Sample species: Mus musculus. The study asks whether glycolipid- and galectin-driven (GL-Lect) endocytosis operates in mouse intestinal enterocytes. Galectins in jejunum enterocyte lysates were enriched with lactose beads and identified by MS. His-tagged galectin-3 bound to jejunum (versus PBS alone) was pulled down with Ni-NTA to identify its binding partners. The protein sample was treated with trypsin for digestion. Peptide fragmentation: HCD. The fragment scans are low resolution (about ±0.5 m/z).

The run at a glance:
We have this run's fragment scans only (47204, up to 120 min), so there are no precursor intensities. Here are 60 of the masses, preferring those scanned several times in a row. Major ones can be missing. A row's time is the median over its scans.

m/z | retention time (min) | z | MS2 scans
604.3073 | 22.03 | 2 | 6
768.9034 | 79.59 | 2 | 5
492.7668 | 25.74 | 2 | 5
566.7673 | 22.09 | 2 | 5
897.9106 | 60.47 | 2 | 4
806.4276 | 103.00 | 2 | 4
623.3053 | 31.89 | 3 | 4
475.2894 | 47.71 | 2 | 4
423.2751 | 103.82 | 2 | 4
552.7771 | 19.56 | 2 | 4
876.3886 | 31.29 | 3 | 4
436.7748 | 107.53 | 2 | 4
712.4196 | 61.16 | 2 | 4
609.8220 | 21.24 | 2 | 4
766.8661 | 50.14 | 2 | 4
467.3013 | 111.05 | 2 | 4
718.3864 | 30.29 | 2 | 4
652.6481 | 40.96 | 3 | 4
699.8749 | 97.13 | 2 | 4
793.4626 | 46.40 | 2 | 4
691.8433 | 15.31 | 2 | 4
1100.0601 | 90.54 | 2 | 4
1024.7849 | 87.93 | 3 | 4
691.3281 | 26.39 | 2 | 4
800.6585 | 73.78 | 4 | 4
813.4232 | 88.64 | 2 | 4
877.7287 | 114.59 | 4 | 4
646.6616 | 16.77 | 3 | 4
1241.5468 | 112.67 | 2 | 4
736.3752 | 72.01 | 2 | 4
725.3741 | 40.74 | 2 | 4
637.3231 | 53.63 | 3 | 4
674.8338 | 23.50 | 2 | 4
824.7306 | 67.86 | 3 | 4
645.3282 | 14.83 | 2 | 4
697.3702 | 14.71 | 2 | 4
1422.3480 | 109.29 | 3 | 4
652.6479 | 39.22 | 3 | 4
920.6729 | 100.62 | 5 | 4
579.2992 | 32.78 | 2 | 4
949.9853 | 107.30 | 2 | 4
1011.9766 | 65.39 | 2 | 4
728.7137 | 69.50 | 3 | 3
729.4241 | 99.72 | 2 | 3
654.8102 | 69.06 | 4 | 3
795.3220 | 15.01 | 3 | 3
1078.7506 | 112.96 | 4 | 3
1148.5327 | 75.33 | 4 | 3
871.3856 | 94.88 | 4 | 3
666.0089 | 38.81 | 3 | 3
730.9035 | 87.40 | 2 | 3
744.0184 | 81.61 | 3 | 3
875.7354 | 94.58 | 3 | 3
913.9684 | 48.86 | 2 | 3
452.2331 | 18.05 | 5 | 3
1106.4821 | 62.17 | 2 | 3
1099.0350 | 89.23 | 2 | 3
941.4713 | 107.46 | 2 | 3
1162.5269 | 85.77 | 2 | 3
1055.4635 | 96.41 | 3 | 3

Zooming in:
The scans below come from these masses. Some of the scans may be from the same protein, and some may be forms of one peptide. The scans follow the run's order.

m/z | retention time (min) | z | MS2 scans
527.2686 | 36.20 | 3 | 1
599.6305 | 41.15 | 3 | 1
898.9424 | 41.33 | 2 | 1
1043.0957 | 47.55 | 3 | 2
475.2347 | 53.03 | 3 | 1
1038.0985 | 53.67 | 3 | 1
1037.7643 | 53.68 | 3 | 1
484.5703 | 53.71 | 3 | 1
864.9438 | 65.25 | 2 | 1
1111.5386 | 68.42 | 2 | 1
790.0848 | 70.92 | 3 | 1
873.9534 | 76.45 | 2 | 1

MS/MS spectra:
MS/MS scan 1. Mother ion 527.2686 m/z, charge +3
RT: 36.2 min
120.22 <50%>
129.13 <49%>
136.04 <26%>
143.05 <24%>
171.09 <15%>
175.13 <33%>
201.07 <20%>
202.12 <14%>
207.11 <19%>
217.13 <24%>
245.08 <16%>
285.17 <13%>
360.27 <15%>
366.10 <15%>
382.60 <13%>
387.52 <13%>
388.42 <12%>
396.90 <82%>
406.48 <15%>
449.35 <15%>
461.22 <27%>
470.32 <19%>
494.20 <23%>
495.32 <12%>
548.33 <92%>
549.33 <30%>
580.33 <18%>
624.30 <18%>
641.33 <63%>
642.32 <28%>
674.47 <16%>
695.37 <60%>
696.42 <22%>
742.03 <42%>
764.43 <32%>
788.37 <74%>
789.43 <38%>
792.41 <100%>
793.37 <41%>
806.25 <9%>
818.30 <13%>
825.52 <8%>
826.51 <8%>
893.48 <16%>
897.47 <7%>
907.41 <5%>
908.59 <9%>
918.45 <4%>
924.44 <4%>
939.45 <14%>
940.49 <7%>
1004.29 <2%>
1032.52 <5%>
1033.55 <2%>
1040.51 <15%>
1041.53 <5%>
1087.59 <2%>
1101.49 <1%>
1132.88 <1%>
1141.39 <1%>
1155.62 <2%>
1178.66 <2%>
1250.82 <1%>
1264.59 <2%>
Call: KSDYFFPFSTGKR (99%)
Ions assigned:
- immonium F, 120.22
- immonium Y, 136.04
- y1, 175.13
- y2-18, 285.17
- y3, 360.27
- y7^2, 396.90
- y4, 461.22
- y8^2, 470.32
- b4, 494.20
- y5, 548.33
- y5 iso1, 549.33
- b5-17, 624.30
- b5, 641.33
- b5 iso1, 642.32
- y6, 695.37
- y6 iso1, 696.42
- b6, 788.37
- b6 iso1, 789.43
- y7, 792.41
- y7 iso1, 793.37
- y8, 939.45
- y8 iso1, 940.49
- b8, 1032.52
- b8 iso1, 1033.55

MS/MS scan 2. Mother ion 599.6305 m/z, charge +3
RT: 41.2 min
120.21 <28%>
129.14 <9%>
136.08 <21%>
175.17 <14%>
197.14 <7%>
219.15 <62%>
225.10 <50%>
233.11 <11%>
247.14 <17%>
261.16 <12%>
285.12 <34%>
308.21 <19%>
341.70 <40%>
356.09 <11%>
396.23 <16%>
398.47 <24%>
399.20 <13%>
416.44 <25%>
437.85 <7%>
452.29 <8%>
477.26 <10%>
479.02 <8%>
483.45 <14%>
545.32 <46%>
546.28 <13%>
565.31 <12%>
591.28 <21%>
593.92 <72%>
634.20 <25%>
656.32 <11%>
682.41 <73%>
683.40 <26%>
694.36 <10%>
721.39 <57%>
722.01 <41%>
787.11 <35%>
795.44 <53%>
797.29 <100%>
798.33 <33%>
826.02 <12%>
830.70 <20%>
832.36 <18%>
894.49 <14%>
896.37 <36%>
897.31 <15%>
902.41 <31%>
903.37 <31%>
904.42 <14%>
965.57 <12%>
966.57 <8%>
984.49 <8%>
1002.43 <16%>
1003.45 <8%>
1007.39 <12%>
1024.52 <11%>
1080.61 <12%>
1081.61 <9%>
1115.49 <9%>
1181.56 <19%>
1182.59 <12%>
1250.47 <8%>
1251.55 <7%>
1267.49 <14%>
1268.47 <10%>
Call: HSMPYTDAVLHEIQR (99%)
Ions assigned:
- immonium Y, 136.08
- y1, 175.17
- a2, 197.14
- b2, 225.10
- y2-18, 285.12
- y5^2, 341.70
- b3, 356.09
- y6^2, 398.47
- y3-17, 399.20
- b8^2, 452.29
- y8^2, 483.45
- y4, 545.32
- y4 iso1, 546.28
- y10^2, 591.28
- prec-18^3, 593.92
- y5, 682.41
- y5 iso1, 683.40
- y12^2, 721.39
- y13^2, 787.11
- y6, 795.44
- y14^2, 830.70
- b7, 832.36
- y7, 894.49
- y8, 965.57
- y8 iso1, 966.57
- b9, 1002.43
- b9 iso1, 1003.45
- y9, 1080.61
- y9 iso1, 1081.61
- b10, 1115.49
- y10, 1181.56
- y10 iso1, 1182.59

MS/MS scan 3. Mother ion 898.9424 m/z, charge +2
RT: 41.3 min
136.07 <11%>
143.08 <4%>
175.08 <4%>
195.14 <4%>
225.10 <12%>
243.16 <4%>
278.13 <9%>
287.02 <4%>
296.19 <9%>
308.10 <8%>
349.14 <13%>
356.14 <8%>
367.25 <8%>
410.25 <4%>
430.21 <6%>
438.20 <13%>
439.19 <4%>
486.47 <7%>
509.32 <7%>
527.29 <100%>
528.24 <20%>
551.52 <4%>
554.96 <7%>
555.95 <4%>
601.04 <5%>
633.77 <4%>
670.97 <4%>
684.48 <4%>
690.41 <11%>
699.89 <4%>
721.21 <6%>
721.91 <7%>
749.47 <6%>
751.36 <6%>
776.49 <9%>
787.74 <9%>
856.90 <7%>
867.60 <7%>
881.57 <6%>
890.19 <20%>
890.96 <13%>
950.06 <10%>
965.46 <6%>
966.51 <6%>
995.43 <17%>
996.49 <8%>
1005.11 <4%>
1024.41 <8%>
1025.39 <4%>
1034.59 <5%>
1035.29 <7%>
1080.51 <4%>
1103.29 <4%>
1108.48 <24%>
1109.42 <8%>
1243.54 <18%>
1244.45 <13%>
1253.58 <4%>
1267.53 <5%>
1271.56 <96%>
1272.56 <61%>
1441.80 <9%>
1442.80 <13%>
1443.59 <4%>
Same neutral mass as scan 2, in a different charge state and at about the same time. Shared peaks include scan 2's b2, b3, y1, y8 and y9.
Call: HSMPYTDAVLHEIQR (90%)
Ions assigned:
- immonium Y, 136.07
- y1, 175.08
- b2, 225.10
- b3, 356.14
- y4-18, 527.29
- y4-18 iso1, 528.24
- prec-18^2, 890.19
- y8, 965.46
- y9, 1080.51
- y12, 1441.80

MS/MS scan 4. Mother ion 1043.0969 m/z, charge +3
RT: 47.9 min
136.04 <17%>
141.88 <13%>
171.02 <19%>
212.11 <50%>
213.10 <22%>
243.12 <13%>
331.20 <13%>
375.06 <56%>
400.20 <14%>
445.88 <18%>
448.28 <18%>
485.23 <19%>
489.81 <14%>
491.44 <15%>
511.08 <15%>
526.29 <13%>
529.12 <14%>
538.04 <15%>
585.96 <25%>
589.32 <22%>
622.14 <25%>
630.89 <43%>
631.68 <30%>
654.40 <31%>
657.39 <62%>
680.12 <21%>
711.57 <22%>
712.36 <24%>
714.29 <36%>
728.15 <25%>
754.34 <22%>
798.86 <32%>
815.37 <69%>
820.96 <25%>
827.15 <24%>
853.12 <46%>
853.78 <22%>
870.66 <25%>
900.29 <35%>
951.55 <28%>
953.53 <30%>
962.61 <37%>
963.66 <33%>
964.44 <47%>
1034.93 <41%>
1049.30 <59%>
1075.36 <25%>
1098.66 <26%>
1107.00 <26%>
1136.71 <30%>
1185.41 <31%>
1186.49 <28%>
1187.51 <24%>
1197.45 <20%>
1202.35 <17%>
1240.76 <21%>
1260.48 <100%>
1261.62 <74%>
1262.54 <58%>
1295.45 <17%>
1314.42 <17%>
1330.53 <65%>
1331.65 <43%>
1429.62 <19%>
Call: DGPM[+15.9949]CMHDNQGGAPNYYPNSFSAPEQQR (50%); DGPMCM[+15.9949]HDNQGGAPNYYPNSFSAPEQQR (40%)
Ions assigned under the best match:
- immonium Y, 136.04
- y5, 657.39
- y12^2, 712.36
- b14^2, 714.29
- y6, 728.15
- y7, 815.37
- b16^2, 853.12
- y25^3, 953.53
- y8, 962.61
- y9, 1049.30
- b11-17, 1185.41
- b11-17 iso1, 1186.49
- b11, 1202.35
- y11, 1260.48
- y11 iso1, 1261.62
- b13, 1330.53
- b13 iso1, 1331.65
- y25^2, 1429.62

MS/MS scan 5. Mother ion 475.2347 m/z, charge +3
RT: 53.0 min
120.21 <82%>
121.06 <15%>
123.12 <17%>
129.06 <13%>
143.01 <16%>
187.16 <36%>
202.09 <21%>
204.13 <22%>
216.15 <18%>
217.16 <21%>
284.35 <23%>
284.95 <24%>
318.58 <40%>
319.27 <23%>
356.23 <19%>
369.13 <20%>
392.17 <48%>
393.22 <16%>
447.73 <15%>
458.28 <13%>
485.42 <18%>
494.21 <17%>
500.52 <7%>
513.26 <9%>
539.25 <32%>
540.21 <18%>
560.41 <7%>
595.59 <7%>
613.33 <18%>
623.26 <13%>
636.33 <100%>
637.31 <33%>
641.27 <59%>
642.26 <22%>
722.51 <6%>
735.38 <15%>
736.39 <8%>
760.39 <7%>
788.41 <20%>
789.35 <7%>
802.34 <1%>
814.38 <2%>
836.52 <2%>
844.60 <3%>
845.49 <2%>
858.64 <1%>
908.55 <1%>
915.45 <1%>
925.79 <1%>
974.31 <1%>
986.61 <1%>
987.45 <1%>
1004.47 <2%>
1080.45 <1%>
Against scan 1, the neutral mass is about 156.10 Da lighter. The peaks in common include that scan's b4, b5 and b6. Moved by the same mass, divided by the ion's charge: scan 1's y3 to 204.13 (y2 here), y5 to 392.17 (y4 here), y6 to 539.25 (y5 here), y7 to 636.33 (y6 here), y7^2 to 318.58 (y6^2 here).
Call: KSDYFFPFSTGK (99%)
Ions assigned:
- immonium F, 120.21
- y1-18, 129.06
- y2, 204.13
- b2, 216.15
- y6^2, 318.58
- y4, 392.17
- y4 iso1, 393.22
- b4, 494.21
- y5, 539.25
- b9^2, 560.41
- a5, 613.33
- b5-18, 623.26
- y6, 636.33
- y6 iso1, 637.31
- b5, 641.27
- b5 iso1, 642.26
- a6, 760.39
- b6, 788.41
- b6 iso1, 789.35

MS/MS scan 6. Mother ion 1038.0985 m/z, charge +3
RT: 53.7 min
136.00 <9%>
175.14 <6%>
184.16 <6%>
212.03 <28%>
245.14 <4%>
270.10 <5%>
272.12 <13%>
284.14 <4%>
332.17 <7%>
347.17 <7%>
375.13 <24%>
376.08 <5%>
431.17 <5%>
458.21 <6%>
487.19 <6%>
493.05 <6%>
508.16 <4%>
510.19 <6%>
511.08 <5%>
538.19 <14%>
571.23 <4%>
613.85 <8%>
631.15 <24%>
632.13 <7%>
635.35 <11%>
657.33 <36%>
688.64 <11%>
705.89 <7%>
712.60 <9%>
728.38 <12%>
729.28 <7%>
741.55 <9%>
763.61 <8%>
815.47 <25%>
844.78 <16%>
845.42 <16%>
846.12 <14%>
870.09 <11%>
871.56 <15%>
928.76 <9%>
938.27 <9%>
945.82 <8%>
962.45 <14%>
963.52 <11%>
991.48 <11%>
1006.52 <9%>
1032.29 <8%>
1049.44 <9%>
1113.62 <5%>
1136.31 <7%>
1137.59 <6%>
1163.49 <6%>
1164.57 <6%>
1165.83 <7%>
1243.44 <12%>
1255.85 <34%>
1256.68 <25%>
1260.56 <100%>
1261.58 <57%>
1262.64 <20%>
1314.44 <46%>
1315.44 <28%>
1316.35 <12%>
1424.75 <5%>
Call: DGPMCMHDNQGGAPNYYPNSFSAPEQQR isolated at M+1 (85%)
Ions assigned:
- immonium Y, 136.00
- y1, 175.14
- b3, 270.10
- y3, 431.17
- y11^2, 631.15
- b6, 635.35
- y5, 657.33
- y12^2, 712.60
- y6, 728.38
- y6 iso1, 729.28
- b15^2, 763.61
- y7, 815.47
- b16^2, 844.78
- y23^3, 870.09
- y8, 962.45
- y9, 1049.44
- y10, 1163.49
- b12, 1243.44
- y11, 1260.56
- y11 iso1, 1261.58
- b13, 1314.44
- b13 iso1, 1315.44

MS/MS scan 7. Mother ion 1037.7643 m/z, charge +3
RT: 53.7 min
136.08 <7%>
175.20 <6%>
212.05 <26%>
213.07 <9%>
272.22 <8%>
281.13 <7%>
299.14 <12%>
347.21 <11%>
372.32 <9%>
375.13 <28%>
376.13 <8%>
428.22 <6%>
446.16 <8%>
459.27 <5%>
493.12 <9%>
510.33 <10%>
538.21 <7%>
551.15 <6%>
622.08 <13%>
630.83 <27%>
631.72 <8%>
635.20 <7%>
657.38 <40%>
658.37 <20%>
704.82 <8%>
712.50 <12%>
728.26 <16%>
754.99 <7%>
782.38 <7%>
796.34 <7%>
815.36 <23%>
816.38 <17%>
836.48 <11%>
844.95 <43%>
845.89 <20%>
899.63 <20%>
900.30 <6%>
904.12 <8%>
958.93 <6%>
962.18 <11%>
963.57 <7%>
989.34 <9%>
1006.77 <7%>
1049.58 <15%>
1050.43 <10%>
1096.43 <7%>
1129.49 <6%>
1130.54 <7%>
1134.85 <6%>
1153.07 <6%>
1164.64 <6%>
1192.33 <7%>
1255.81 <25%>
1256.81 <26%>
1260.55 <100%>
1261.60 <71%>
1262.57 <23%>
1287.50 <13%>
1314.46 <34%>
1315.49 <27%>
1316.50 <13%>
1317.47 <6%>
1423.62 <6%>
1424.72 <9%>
Call: DGPMCMHDNQGGAPNYYPNSFSAPEQQR (90%)
Ions assigned:
- immonium Y, 136.08
- y1, 175.20
- y11^2, 630.83
- b6, 635.20
- y5, 657.38
- y5 iso1, 658.37
- y12^2, 712.50
- y6, 728.26
- y7, 815.36
- b16^2, 844.95
- y15^2, 899.63
- y17^2, 963.57
- y9, 1049.58
- y9 iso1, 1050.43
- b10, 1129.49
- b22^2, 1192.33
- y11, 1260.55
- y11 iso1, 1261.60
- b13, 1314.46
- b13 iso1, 1315.49
- y12, 1423.62

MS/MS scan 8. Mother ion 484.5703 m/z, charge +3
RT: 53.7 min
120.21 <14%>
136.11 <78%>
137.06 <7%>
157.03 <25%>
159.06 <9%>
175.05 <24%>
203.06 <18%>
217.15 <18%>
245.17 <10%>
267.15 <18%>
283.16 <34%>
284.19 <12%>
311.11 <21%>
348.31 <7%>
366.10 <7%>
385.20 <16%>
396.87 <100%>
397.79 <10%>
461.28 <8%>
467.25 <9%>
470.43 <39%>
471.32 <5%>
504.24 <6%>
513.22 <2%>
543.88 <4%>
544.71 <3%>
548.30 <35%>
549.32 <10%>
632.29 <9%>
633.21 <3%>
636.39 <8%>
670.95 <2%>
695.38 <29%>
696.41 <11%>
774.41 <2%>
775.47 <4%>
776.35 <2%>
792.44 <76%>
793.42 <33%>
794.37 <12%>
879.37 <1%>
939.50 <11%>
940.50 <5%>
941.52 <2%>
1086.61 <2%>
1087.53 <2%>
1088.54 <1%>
Against scan 1, this peptide measures about 128.09 Da lighter. Recurring here: that scan's y4, y5, y6, y7, y7^2, y8 and y8^2. Shifted by that mass: scan 1's b4 to 366.10 (b3 here), b5 to 513.22 (b4 here).
Call: SDYFFPFSTGKR (99%)
Ions assigned:
- immonium F, 120.21
- immonium Y, 136.11
- y1-18, 157.03
- y1 or a2, 175.05
- b2, 203.06
- y6^2, 348.31
- b3, 366.10
- y7^2, 396.87
- y4, 461.28
- y8^2, 470.43
- b4, 513.22
- y9^2, 543.88
- y5, 548.30
- y5 iso1, 549.32
- a5, 632.29
- y6, 695.38
- y6 iso1, 696.41
- y7-18, 774.41
- y7-17, 775.47
- y7-17 iso1, 776.35
- y7, 792.44
- y7 iso1, 793.42
- y8, 939.50
- y8 iso1, 940.50
- y9, 1086.61
- y9 iso1, 1087.53

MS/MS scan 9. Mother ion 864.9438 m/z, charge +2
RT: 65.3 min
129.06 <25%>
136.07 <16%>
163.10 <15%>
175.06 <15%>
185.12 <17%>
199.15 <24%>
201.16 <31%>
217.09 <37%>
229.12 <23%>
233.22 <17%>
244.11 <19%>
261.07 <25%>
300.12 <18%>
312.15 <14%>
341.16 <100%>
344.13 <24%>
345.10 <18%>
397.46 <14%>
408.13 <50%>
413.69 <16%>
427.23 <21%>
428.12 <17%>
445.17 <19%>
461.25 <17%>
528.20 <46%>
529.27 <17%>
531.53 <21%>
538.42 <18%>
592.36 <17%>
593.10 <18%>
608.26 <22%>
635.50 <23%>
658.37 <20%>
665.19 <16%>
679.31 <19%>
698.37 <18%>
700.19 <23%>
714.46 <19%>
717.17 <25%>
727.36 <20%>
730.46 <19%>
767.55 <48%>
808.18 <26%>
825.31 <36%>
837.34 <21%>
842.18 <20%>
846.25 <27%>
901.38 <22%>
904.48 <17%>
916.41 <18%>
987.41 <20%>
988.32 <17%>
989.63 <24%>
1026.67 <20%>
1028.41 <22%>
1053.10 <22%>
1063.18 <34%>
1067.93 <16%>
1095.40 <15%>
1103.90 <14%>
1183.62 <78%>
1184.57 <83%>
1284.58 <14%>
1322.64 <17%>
Call: DLDTTPVANGFASVPPK (99%)
Ions assigned:
- y1-18, 129.06
- a2, 201.16
- b2, 229.12
- y2, 244.11
- y3, 341.16
- b3, 344.13
- b4-18, 427.23
- b4, 445.17
- b5-18, 528.20
- b5-18 iso1, 529.27
- y12^2, 592.36
- a7, 714.46
- y7-18, 727.36
- y9, 916.41
- y10, 987.41
- y12, 1183.62
- b12-18, 1184.57
- y13, 1284.58

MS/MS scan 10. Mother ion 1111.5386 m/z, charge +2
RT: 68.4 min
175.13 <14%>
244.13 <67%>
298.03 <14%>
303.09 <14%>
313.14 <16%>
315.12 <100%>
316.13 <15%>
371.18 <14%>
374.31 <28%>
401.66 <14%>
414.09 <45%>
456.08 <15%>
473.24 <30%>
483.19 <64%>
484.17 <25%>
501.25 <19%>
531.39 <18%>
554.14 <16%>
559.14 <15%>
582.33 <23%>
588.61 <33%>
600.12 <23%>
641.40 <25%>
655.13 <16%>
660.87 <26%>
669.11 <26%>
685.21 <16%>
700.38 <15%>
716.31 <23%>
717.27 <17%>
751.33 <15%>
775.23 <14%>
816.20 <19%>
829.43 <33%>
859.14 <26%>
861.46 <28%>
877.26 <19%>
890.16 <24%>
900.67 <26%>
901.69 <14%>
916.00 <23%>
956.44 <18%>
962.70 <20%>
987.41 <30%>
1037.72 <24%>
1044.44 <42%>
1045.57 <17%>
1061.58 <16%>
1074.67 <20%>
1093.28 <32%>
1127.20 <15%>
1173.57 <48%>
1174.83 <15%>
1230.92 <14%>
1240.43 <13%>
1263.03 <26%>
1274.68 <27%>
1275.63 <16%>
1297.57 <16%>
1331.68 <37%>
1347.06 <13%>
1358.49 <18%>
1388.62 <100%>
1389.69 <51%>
Call: DQAVSVSFGGTEGSALQDVAQR (99%)
Ions assigned:
- y1, 175.13
- b2, 244.13
- b3-17, 298.03
- y2, 303.09
- b3, 315.12
- y3, 374.31
- b4, 414.09
- y4, 473.24
- b5-18, 483.19
- b5, 501.25
- b6-18, 582.33
- b6, 600.12
- y6, 716.31
- y7, 829.43
- y17^2, 861.46
- y8, 900.67
- y8 iso1, 901.69
- y9, 987.41
- y10, 1044.44
- y10 iso1, 1045.57
- y11, 1173.57
- y12, 1274.68
- y12 iso1, 1275.63
- y13, 1331.68
- y14, 1388.62
- y14 iso1, 1389.69

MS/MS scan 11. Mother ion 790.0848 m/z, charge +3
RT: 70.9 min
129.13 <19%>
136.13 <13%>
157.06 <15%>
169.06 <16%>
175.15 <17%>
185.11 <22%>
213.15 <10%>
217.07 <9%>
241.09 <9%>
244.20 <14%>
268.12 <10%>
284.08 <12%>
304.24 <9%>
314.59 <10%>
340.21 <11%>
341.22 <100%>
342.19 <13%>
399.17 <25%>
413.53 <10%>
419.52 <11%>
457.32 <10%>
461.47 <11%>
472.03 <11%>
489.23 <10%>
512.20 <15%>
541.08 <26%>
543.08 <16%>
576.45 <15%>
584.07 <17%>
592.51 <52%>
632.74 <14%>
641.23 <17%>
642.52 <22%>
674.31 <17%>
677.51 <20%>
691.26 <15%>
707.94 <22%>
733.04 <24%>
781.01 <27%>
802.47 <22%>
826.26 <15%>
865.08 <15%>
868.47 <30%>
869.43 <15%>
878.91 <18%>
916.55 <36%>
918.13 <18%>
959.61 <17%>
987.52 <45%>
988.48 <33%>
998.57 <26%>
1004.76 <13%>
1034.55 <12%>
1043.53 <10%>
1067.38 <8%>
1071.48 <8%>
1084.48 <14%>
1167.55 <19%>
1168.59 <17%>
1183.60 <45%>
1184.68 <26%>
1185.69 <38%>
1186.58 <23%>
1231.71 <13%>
Compared with scan 9, this peptide measures about 639.36 Da heavier. Shared peaks include scan 9's y2, y3, y9, y10, y12 and y12^2. Shifted by that mass: scan 9's b2 to 868.47 (b8 here), b4 to 1084.48 (b10 here).
Call: SPVDLKDLDTTPVANGFASVPPK (99%)
Ions assigned:
- y1-18, 129.13
- a2, 157.06
- b2, 185.11
- y2, 244.20
- b3, 284.08
- y3, 341.22
- b4, 399.17
- b5, 512.20
- y12^2, 592.51
- b13^2, 691.26
- y8, 802.47
- y17^2, 865.08
- b8, 868.47
- b8 iso1, 869.43
- y9, 916.55
- y10, 987.52
- y10 iso1, 988.48
- y20^2, 1043.53
- b10, 1084.48
- b11-18, 1167.55
- b11-18 iso1, 1168.59
- y12, 1183.60
- y12 iso1, 1184.68
- b11, 1185.69
- b11 iso1, 1186.58

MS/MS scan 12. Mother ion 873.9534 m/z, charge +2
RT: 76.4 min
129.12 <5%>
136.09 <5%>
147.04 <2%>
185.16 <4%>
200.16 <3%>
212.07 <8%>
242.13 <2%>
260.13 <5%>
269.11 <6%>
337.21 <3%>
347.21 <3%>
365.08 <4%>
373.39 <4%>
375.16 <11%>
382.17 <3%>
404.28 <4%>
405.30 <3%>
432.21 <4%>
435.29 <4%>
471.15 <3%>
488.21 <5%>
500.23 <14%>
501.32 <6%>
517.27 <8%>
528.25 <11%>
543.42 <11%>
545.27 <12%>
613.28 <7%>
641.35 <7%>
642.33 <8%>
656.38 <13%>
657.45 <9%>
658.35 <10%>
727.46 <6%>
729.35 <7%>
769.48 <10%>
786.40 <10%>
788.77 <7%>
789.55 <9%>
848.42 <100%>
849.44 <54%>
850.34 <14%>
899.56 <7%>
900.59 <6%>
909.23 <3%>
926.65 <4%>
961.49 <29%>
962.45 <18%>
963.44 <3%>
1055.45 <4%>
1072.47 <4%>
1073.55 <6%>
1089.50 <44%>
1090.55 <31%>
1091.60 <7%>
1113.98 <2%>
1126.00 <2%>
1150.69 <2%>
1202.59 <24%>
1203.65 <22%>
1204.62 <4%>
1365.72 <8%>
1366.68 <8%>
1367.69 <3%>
Call: LGPNYLQIPVNCPYR (90%)
Ions assigned:
- immonium Y, 136.09
- b4-17, 365.08
- b4, 382.17
- y3, 435.29
- a5, 517.27
- b5-17, 528.25
- b5, 545.27
- b6-17, 641.35
- b6, 658.35
- b7-17, 769.48
- b7, 786.40
- y7, 848.42
- y7 iso1, 849.44
- b8, 899.56
- y8, 961.49
- y8 iso1, 962.45
- y9-17, 1072.47
- y9, 1089.50
- y9 iso1, 1090.55
- y10, 1202.59
- y10 iso1, 1203.65
- y11, 1365.72
- y11 iso1, 1366.68

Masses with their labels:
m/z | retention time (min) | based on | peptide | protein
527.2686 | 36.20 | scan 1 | KSDYFFPFSTGKR | Cyp2c65
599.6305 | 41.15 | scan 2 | HSMPYTDAVLHEIQR | Cyp2c65
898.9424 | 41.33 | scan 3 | HSMPYTDAVLHEIQR | Cyp2c65
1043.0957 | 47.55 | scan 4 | DGPM[+15.9949]CMHDNQGGAPNYYPNSFSAPEQQR (site uncertain) | Cat
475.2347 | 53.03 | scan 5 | KSDYFFPFSTGK | Cyp2c65
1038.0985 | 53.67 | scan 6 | DGPMCMHDNQGGAPNYYPNSFSAPEQQR isolated at M+1 | Cat
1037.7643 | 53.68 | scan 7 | DGPMCMHDNQGGAPNYYPNSFSAPEQQR | Cat
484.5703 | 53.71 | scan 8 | SDYFFPFSTGKR | Cyp2c65
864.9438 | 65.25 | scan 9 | DLDTTPVANGFASVPPK | Cyp2c65
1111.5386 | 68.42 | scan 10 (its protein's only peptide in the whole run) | DQAVSVSFGGTEGSALQDVAQR | Defa29 (rests on one peptide)
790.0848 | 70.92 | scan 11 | SPVDLKDLDTTPVANGFASVPPK | Cyp2c65
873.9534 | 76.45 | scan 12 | LGPNYLQIPVNCPYR | Cat

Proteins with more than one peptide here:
- Scans 1, 2, 3, 5, 8, 9 and 11: 6 peptides of unspecific monooxygenase (Cyp2c65, Q148B1). These scans cover residues 343-357, 421-433 and 460-482 of its 490 residues.
- Scans 4, 6, 7 and 12: 2 peptides of Catalase (Cat, P24270). These scans cover residues 366-380 and 389-416 of its 527 residues.